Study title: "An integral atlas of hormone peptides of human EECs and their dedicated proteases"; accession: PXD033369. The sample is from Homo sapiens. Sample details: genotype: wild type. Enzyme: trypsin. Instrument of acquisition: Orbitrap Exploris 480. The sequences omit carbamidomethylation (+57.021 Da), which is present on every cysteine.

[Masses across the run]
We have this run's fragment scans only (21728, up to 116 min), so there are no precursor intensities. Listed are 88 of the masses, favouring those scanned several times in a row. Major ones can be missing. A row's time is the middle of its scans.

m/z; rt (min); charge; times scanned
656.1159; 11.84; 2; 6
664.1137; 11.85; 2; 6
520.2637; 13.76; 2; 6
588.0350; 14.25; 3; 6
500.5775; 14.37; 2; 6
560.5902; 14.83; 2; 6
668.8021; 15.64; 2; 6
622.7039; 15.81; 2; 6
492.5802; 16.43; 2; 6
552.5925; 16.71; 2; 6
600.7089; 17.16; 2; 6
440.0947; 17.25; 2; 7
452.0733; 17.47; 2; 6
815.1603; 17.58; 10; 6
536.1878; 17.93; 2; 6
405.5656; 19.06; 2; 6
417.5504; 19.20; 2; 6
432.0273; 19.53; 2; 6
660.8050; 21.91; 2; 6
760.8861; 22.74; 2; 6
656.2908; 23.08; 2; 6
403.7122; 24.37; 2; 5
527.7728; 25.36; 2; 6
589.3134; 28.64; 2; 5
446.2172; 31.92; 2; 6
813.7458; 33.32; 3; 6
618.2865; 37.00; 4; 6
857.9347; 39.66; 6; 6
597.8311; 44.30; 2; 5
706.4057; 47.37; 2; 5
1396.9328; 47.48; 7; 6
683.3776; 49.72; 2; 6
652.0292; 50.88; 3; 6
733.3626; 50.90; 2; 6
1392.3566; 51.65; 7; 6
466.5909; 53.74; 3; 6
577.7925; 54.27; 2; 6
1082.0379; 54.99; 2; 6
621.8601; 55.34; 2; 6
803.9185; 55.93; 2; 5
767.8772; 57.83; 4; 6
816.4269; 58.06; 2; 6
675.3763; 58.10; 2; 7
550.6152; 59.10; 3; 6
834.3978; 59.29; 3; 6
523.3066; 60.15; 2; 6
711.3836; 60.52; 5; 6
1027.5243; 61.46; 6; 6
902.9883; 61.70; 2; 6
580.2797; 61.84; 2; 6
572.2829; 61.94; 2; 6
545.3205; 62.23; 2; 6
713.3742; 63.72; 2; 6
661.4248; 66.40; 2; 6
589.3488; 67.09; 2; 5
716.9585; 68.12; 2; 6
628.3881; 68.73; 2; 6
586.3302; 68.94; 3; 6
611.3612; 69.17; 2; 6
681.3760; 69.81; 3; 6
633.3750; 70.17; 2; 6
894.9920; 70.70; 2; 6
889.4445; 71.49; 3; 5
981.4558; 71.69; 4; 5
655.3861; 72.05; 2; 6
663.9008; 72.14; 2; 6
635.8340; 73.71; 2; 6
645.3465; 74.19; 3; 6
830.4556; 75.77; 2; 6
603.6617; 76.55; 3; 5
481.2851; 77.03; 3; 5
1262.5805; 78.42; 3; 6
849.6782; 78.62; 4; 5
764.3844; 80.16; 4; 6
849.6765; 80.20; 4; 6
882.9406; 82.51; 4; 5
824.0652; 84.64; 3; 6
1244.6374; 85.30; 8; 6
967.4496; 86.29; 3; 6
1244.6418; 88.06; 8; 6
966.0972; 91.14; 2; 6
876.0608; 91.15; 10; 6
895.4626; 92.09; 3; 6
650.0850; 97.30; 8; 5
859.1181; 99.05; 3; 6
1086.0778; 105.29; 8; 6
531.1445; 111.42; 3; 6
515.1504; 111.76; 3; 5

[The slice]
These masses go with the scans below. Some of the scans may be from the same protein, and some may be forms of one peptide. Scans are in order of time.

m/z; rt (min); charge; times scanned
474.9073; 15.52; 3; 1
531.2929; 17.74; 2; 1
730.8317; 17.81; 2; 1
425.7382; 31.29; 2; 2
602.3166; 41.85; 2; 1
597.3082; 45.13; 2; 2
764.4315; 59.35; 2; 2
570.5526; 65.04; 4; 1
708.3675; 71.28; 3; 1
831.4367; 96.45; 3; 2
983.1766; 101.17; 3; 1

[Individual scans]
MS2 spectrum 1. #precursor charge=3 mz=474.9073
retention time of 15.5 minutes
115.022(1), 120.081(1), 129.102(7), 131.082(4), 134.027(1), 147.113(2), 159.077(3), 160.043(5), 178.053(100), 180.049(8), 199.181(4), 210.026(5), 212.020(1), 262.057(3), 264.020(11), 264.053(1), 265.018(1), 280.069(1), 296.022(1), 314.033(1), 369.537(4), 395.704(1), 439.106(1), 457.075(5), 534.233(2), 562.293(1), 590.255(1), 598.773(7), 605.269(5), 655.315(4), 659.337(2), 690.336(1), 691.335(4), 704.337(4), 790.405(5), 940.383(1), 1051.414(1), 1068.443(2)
Ion assignments:
- y(1) +K, 147.11
- y(7), 940.38
- y(8) +Q, 1068.44
- y(9)^2 +K, 598.77
- y(10)^2 +I, 655.32
- y(1)-H2O, 129.10
- y(8)-NH3, 1051.41
- y(9)-NH3^2, 590.26
- a(2), 199.18
- imm F, 120.08
Ranking:
1. LIKQNCDQFEK	probable

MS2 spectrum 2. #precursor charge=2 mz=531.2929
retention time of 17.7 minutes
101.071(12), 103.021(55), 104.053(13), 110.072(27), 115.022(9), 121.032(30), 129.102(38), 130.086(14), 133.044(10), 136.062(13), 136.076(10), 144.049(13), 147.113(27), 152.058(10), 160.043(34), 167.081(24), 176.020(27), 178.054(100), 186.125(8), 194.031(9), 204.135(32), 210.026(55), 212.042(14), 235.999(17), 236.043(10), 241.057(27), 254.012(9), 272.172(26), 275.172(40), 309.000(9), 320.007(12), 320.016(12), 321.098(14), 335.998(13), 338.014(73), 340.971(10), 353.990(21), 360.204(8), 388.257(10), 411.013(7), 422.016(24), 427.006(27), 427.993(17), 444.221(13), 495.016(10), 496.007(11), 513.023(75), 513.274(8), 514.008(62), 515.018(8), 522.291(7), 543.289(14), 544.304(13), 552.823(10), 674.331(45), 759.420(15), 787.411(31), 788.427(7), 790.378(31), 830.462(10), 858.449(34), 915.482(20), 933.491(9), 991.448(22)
Ion assignments:
- y(1) +K, 147.11
- y(2) +G, 204.14
- y(3) +A, 275.17
- y(4) +I, 388.26
- b(4), 444.22
- b(5) +V, 543.29
- b(6) +M, 674.33
- b(7) +I, 787.41
- b(8) +A, 858.45
- b(9) +G, 915.48
- y(1)-H2O, 129.10
- y(1)-NH3, 130.09
- y(2)-H2O, 186.13
- a(7), 759.42
- a(8), 830.46
- prec-H2O^2, 522.29
- imm M, 104.05
Ranking:
1. RATDVMIAGK	secure

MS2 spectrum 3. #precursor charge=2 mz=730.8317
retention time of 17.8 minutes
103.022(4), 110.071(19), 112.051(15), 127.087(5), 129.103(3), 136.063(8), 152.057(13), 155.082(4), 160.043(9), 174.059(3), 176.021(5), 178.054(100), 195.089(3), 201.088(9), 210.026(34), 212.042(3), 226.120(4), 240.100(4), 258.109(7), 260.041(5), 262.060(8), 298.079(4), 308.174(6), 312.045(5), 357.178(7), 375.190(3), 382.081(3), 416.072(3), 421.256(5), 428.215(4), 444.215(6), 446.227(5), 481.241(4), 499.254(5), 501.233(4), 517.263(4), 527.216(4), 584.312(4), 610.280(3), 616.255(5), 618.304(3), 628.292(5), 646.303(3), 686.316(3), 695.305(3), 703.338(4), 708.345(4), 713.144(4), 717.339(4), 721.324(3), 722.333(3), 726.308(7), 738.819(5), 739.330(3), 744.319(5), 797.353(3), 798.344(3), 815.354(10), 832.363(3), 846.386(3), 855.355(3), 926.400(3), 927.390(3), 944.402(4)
Ion assignments:
- y(4), 444.22
- y(5) +G, 501.23
- y(6) +D, 616.26
- y(7) +Q, 744.32
- y(8) +A, 815.35
- y(9) +E, 944.40
- b(4), 375.19
- b(5) +A, 446.23
- b(6) +A, 517.26
- b(7) +E, 646.30
- b(8) +A, 717.34
- y(2)-H2O, 201.09
- y(7)-H2O, 726.31
- y(8)-H2O, 797.35
- y(9)-H2O, 926.40
- b(3)-H2O, 258.11
- b(4)-H2O, 357.18
- b(5)-H2O, 428.22
- b(6)-H2O, 499.25
- b(7)-H2O, 628.29
Ranking:
1. SSTVAAEAQDGPQEA	secure

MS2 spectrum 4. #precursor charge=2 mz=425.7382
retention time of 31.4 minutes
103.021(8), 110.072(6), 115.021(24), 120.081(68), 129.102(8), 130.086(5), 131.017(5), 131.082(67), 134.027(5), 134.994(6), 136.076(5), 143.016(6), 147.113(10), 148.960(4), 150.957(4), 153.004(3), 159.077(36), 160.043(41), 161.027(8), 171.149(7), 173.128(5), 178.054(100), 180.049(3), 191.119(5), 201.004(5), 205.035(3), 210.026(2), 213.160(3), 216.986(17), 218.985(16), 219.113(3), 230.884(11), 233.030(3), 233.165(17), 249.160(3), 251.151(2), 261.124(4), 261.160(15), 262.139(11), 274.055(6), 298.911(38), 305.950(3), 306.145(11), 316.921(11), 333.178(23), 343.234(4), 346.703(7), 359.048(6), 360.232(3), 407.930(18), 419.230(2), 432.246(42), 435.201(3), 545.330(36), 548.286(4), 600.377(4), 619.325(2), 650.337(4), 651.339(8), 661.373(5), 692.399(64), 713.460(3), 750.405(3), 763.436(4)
Ion assignments:
- y(1) +K, 147.11
- y(2) +D, 262.14
- y(3) +A, 333.18
- y(4) +V, 432.25
- y(5) +L, 545.33
- y(6) +F, 692.40
- y(6)^2, 346.70
- y(7) +A, 763.44
- b(2) +SA, 159.08
- b(3) +F, 306.15
- b(4) +L, 419.23
- y(1)-H2O, 129.10
- y(1)-NH3, 130.09
- a(2), 131.08
- int(AF-CO), 191.12
- int(LV), 213.16
- int(AF), 219.11
- int(FL-CO), 233.17
- int(FL), 261.16
- imm F, 120.08
Ranking:
1. SAFLVADK	secure

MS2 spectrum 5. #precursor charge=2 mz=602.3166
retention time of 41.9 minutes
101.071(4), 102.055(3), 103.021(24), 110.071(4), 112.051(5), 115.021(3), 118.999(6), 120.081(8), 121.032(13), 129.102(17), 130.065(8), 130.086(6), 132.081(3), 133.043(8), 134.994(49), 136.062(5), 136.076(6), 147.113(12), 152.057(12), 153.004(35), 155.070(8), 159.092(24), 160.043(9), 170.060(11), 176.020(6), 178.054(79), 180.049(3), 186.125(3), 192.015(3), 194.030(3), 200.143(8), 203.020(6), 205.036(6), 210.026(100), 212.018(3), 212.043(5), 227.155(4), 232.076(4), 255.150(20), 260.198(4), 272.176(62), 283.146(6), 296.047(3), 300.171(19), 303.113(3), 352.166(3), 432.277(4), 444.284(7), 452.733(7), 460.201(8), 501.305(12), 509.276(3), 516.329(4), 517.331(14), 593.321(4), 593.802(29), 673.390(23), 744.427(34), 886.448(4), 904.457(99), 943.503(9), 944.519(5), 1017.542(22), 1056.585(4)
Ion assignments:
- y(1) +K, 147.11
- y(2) +I, 260.20
- y(4) +PS, 444.28
- y(5) +G, 501.31
- y(7) +AT, 673.39
- y(8) +A, 744.43
- y(9) +C, 904.46
- y(9)^2, 452.73
- y(10) +L, 1017.54
- y(10)^2, 509.28
- b(2) +WL, 300.17
- b(3) +C, 460.20
- y(1)-H2O, 129.10
- y(1)-NH3, 130.09
- y(9)-H2O, 886.45
- a(2), 272.18
- prec-NH3^2, 593.80
- int(CA), 232.08
- int(CAA), 303.11
- imm C(cam), 133.04
- imm W, 159.09
Ranking:
1. WLCAATGPSIK	secure

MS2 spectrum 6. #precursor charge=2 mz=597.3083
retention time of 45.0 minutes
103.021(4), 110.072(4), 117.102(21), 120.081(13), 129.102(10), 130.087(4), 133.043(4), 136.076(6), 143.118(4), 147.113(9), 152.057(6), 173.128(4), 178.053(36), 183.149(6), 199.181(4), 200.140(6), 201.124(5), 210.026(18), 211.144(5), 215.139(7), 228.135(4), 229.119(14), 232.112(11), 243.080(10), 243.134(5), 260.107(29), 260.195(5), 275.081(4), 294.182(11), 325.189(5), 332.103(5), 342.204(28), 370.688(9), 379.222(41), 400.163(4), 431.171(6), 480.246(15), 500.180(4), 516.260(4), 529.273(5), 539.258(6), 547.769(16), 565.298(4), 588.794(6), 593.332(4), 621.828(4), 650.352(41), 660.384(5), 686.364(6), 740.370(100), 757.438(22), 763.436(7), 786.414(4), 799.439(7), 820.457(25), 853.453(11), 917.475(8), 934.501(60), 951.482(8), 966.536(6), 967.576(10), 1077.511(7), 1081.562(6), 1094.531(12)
Ion assignments:
- y(1) +K, 147.11
- y(2) +F, 294.18
- y(4) +GE, 480.25
- y(5) +I, 593.33
- y(6) +G, 650.35
- y(7) +I, 763.44
- y(8) +G, 820.46
- y(9) +N, 934.50
- y(10) +C, 1094.53
- y(10)^2, 547.77
- b(2) +VC, 260.11
- b(4) +NG, 431.17
- y(1)-H2O, 129.10
- y(1)-NH3, 130.09
- y(9)-NH3, 917.48
- y(10)-NH3, 1077.51
- y(10)-NH3^2, 539.26
- a(2), 232.11
- prec-NH3^2, 588.79
- int(GIG), 228.14
- int(CNG), 332.10
- imm F, 120.08
- imm C(cam), 133.04
Ranking:
1. VCNGIGIGEFK	secure
Looks chimeric with: IDIIPNPQER (2+, m/z 597.83): b(2) 229.12, b(3) 342.20, y(4) 529.27, y(6) 740.37, y(7) 853.45, y(8) 966.54, y(9) 1081.56

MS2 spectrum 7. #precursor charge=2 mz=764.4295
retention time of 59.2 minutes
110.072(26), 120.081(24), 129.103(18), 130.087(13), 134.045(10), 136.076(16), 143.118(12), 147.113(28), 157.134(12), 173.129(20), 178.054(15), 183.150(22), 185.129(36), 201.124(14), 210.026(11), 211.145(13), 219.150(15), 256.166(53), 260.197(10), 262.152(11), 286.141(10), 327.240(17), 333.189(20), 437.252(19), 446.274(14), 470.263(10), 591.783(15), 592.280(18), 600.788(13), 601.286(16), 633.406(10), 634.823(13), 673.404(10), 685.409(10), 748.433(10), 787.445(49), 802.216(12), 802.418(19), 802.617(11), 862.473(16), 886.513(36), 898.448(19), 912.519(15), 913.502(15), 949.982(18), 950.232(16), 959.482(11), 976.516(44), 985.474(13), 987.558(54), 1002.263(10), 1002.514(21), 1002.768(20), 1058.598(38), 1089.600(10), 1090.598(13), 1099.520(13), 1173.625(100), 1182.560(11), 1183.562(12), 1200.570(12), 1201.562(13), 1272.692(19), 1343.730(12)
Ion assignments:
- y(2) +SR, 262.15
- y(3) +A, 333.19
- y(4) +L, 446.27
- y(6) +QV, 673.40
- y(7) +N, 787.45
- y(8) +V, 886.51
- y(9) +T, 987.56
- y(10) +A, 1058.60
- y(11) +D, 1173.63
- y(12) +V, 1272.69
- y(13) +A, 1343.73
- b(2) +LA, 185.13
- b(3) +A, 256.17
- b(5) +VD, 470.26
- a(2), 157.13
- int(AVD), 286.14
Ranking:
1. LAAVDATVNQVLASR	secure

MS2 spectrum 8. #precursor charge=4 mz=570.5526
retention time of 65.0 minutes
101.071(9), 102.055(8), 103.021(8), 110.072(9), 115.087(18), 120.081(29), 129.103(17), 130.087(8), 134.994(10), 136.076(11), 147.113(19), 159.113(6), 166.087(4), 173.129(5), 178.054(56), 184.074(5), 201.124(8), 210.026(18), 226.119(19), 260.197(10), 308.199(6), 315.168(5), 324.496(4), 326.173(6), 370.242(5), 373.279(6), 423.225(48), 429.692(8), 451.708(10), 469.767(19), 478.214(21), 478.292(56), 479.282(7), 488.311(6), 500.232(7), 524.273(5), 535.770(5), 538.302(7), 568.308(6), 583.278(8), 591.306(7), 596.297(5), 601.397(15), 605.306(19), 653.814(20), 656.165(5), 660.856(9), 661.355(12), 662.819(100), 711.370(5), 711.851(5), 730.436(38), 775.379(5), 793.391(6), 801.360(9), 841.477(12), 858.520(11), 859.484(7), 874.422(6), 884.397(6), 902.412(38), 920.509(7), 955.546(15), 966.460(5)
Ion assignments:
- y(1) +K, 147.11
- y(2) +L, 260.20
- y(3) +I, 373.28
- y(4) +D, 488.31
- y(5) +L, 601.40
- y(6) +E, 730.44
- y(8) +PQ, 955.55
- b(7), 801.36
- b(8) +T, 902.41
- b(8)^2, 451.71
- b(9)^2 +P, 500.23
- b(11)^2 +PL, 605.31
- b(12)^2 +D, 662.82
- b(14)^2 +PQ, 775.38
- y(1)-H2O, 129.10
- y(1)-NH3, 130.09
- y(7)-NH3, 841.48
- y(8)-NH3^2, 469.77
- b(8)-H2O, 884.40
- b(11)-H2O^2, 596.30
- b(12)-H2O^2, 653.81
- a(8), 874.42
- int(PQ), 226.12
- int(PPL), 308.20
- int(PLD), 326.17
- int(PPLD), 423.23
- imm Q, 101.07
- imm E, 102.06
- imm H, 110.07
- imm F, 120.08
Ranking:
1. RGDSFTHTPPLDPQELDILK	secure

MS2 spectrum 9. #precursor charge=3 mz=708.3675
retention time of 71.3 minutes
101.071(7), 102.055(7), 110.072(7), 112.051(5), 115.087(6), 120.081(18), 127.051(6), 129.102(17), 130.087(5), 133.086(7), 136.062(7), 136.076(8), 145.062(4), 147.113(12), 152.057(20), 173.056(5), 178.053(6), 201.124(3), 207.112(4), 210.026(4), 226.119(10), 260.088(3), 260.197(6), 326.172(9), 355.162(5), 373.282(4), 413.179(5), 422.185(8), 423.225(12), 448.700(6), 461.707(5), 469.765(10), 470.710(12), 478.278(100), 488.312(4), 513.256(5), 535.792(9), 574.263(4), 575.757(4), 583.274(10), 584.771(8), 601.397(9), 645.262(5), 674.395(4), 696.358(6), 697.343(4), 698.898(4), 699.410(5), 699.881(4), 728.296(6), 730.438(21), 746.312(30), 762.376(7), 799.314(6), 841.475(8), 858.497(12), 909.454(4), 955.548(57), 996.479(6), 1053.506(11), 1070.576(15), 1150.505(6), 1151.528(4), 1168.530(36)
Relative to scan 8, this peptide measures about 156.10 Da lighter. The peaks in common include that scan's y(1), y(2), y(3), y(4), y(5), y(6) and y(8). Moved by the same mass, divided by the ion's charge: that scan's b(7) to 645.26 (b(6) here), b(8) to 746.31 (b(7) here), b(9)^2 to 422.19 (b(8)^2 here), b(12)^2 to 584.77 (b(11)^2 here).
Ion assignments:
- y(1) +K, 147.11
- y(2) +L, 260.20
- y(3) +I, 373.28
- y(4) +D, 488.31
- y(5) +L, 601.40
- y(6) +E, 730.44
- y(7) +Q, 858.50
- y(8) +P, 955.55
- y(8)^2, 478.28
- y(9) +D, 1070.58
- y(9)^2, 535.79
- b(2) +GD, 173.06
- b(3) +S, 260.09
- b(6) +FTH, 645.26
- b(7) +T, 746.31
- b(8)^2 +P, 422.19
- b(9)^2 +P, 470.71
- b(10) +L, 1053.51
- b(11) +D, 1168.53
- b(11)^2, 584.77
- y(1)-H2O, 129.10
- y(1)-NH3, 130.09
- y(7)-NH3, 841.48
- y(8)-NH3^2, 469.77
- b(7)-H2O, 728.30
- b(8)-H2O^2, 413.18
- b(9)-H2O^2, 461.71
- a(2), 145.06
- int(PQ), 226.12
- int(PLD), 326.17
- int(PQE), 355.16
- int(PPLD), 423.23
- int(PQELD), 583.27
- int(PQELDI), 696.36
- imm Q, 101.07
- imm E, 102.06
- imm H, 110.07
- imm F, 120.08
Ranking:
1. GDSFTHTPPLDPQELDILK	secure

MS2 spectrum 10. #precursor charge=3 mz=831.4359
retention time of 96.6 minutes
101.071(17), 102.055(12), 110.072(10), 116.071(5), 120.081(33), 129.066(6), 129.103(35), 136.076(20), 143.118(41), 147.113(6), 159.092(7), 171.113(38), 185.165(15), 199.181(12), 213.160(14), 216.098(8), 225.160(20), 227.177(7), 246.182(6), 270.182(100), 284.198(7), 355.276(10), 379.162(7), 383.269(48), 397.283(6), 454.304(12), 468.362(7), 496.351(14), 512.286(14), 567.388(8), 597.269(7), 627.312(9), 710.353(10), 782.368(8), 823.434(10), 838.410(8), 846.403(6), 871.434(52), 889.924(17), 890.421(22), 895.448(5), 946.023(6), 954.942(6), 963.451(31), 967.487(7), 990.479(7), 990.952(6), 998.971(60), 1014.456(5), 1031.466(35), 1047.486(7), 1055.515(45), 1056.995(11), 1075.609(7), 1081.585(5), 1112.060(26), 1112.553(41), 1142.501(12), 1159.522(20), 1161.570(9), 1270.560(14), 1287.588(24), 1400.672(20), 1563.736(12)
Ion assignments:
- y(1) +K, 147.11
- y(2) +V, 246.18
- y(4) +EH, 512.29
- y(5) +D, 627.31
- y(7) +PF, 871.43
- y(8) +C, 1031.47
- y(9) +Q, 1159.52
- y(10) +Q, 1287.59
- y(11) +L, 1400.67
- y(12) +Y, 1563.74
- y(12)^2, 782.37
- y(13)^2 +Q, 846.40
- y(14)^2 +S, 889.92
- y(15)^2 +F, 963.45
- y(16)^2 +A, 998.97
- y(17)^2 +I, 1055.52
- y(18)^2 +L, 1112.06
- b(2) +GL, 171.11
- b(3) +V, 270.18
- b(4) +L, 383.27
- b(5) +I, 496.35
- b(6) +A, 567.39
- y(1)-H2O, 129.10
- y(9)-NH3, 1142.50
- y(10)-NH3, 1270.56
- y(15)-NH3^2, 954.94
- a(2), 143.12
- int(LV-CO), 185.17
- int(LI-CO), 199.18
- int(LV), 213.16
- int(SQ), 216.10
- int(LI), 227.18
- int(SQY), 379.16
- int(VLIA), 397.28
- imm Q, 101.07
- imm E, 102.06
- imm H, 110.07
- imm F, 120.08
- imm Y, 136.08
- y(14)^2 M+1, 890.42
- y(18)^2 M+1, 1112.55
Ranking:
1. GLVLIAFSQYLQQCPFDEHVK	secure

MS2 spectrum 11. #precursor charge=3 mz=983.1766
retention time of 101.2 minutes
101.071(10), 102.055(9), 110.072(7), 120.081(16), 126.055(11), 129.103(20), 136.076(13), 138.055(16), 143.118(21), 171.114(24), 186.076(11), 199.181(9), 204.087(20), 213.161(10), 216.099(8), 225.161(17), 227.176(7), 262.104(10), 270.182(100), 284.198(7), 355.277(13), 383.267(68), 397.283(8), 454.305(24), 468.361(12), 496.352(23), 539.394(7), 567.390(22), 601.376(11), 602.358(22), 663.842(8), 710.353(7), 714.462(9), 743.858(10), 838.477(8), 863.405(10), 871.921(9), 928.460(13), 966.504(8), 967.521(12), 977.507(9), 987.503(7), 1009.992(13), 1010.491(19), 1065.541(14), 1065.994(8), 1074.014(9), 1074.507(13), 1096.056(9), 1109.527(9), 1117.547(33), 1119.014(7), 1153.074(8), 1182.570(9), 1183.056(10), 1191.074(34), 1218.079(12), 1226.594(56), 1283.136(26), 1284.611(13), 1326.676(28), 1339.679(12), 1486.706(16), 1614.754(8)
Relative to scan 10, the neutral mass is about 455.22 Da heavier. The peaks in common include that scan's b(2), b(3), b(4), b(5) and b(6). Shifted by that mass, divided by the ion's charge: scan 10's y(4) to 967.52 (y(8) here), y(7) to 1326.68 (y(11) here), y(8) to 1486.71 (y(12) here), y(9) to 1614.75 (y(13) here), y(12)^2 to 1009.99 (y(16)^2 here).
Ion assignments:
- y(2) +NE, 262.10
- y(5) +KLV, 602.36
- y(7) +HV, 838.48
- y(8) +E, 967.52
- y(11) +PFD, 1326.68
- y(11)^2, 663.84
- y(12) +C, 1486.71
- y(12)^2, 743.86
- y(13) +Q, 1614.75
- y(14)^2 +Q, 871.92
- y(15)^2 +L, 928.46
- y(16)^2 +Y, 1009.99
- y(17)^2 +Q, 1074.01
- y(18)^2 +S, 1117.55
- y(19)^2 +F, 1191.07
- y(20)^2 +A, 1226.59
- y(21)^2 +I, 1283.14
- y(22)^2 +L, 1339.68
- b(2) +GL, 171.11
- b(3) +V, 270.18
- b(4) +L, 383.27
- b(5) +I, 496.35
- b(6) +A, 567.39
- b(7) +F, 714.46
- y(9)-NH3, 1065.54
- y(14)-NH3^2, 863.41
- y(19)-NH3^2, 1182.57
- y(20)-NH3^2, 1218.08
- a(2), 143.12
- a(6), 539.39
- prec-NH3^3, 977.51
- int(LI-CO), 199.18
- int(LV), 213.16
- int(SQ), 216.10
- int(LI), 227.18
- int(VLIA), 397.28
- imm Q, 101.07
- imm E, 102.06
- imm H, 110.07
- imm F, 120.08
- imm Y, 136.08
- y(16)^2 M+1, 1010.49
- y(17)^2 M+1, 1074.51
Ranking:
1. GLVLIAFSQYLQQCPFDEHVKLVNE	secure

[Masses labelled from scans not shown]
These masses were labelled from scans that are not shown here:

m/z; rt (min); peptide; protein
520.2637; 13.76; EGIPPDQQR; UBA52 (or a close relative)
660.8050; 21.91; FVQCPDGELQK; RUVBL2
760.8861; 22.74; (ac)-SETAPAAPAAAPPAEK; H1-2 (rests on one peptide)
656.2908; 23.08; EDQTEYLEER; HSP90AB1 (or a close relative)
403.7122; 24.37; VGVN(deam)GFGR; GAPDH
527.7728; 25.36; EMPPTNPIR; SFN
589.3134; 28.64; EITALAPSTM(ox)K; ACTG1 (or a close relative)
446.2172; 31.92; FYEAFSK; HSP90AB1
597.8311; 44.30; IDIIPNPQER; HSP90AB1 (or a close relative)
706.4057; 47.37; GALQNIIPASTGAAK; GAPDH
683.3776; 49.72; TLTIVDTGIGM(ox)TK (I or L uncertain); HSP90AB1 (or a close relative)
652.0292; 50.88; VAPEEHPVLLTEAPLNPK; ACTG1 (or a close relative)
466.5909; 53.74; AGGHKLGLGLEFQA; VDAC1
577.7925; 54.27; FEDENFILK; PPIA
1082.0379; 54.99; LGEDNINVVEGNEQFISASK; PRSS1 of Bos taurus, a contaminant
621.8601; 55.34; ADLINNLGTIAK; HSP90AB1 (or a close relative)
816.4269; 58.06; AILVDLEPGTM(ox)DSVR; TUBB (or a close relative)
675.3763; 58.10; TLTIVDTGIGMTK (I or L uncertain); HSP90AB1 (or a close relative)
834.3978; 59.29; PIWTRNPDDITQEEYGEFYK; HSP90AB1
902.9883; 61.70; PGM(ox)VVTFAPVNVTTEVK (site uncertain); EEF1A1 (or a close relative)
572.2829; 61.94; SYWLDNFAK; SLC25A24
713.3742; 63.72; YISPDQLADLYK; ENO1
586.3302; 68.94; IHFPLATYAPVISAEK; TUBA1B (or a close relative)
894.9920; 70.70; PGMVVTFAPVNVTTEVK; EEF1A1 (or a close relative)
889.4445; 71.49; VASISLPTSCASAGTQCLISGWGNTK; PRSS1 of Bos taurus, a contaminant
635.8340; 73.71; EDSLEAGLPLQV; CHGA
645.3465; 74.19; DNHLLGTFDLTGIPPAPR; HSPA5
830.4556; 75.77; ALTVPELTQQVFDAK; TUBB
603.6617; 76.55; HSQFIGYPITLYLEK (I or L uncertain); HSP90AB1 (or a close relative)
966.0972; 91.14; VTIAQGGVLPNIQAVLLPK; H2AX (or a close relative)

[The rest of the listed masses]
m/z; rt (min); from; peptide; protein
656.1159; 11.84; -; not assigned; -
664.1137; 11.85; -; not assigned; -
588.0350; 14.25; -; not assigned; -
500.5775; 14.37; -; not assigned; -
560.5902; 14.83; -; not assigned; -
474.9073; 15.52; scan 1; LIKQNCDQFEK; ALB of Bos taurus, a contaminant
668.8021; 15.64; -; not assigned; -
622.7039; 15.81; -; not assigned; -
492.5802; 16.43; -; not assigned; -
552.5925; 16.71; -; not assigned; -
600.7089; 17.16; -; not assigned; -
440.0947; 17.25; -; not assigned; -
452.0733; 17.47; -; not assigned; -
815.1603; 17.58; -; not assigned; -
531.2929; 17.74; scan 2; RATDVMIAGK; AHCY
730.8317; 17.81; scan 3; SSTVAAEAQDGPQEA; PIGR
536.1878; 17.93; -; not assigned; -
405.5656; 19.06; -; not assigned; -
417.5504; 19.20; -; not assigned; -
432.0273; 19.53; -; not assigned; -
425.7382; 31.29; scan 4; SAFLVADK; HSP90B1
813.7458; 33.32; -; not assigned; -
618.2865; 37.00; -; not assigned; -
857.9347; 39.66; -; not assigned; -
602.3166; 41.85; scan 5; WLCAATGPSIK; RACK1
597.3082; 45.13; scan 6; VCNGIGIGEFK; EGFR
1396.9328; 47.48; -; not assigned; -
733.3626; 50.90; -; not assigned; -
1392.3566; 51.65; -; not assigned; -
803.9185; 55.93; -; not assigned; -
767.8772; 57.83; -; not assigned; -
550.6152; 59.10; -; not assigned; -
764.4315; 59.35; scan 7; LAAVDATVNQVLASR; PDIA6
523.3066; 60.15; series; likely an ethoxylated polymer, one of a series 44.026 Da apart in neutral mass; -
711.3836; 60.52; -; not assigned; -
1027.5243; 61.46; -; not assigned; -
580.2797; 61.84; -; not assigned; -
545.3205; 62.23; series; likely an ethoxylated polymer, one of a series 44.026 Da apart in neutral mass; -
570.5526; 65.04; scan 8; RGDSFTHTPPLDPQELDILK; EGFR
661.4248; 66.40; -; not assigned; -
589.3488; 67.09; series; likely an ethoxylated polymer, one of a series 44.026 Da apart in neutral mass; -
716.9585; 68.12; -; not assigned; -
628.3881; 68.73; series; likely an ethoxylated polymer, one of a series 44.026 Da apart in neutral mass; -
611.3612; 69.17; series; likely an ethoxylated polymer, one of a series 44.026 Da apart in neutral mass; -
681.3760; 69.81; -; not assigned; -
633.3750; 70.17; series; likely an ethoxylated polymer, one of a series 44.026 Da apart in neutral mass; -
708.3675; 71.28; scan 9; GDSFTHTPPLDPQELDILK; EGFR
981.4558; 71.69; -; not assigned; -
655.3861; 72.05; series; likely an ethoxylated polymer, one of a series 44.026 Da apart in neutral mass; -
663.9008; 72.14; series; likely an ethoxylated polymer, one of a series 44.026 Da apart in neutral mass; -
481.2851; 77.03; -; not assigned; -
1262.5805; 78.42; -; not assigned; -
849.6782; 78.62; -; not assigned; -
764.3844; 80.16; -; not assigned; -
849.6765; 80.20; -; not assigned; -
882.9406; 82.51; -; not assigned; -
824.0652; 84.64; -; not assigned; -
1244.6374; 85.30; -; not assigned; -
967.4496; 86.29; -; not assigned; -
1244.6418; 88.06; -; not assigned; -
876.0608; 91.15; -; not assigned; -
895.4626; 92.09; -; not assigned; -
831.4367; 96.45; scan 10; GLVLIAFSQYLQQCPFDEHVK; ALB of Bos taurus, a contaminant
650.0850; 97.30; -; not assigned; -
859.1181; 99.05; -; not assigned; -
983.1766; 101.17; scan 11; GLVLIAFSQYLQQCPFDEHVKLVNE; ALB of Bos taurus, a contaminant
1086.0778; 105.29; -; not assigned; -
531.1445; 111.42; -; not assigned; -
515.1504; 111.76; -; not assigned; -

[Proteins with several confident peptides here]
- Scans 1, 10 and 11: 3 peptides of Albumin (ALB, P02769, Bos taurus), a common contaminant. These scans cover residues 45-69 and 410-420 of its 607 residues.
- Scans 6, 8 and 9: 3 peptides of Epidermal growth factor receptor (EGFR, P00533). These scans cover residues 336-346 and 377-396 of its 1210 residues.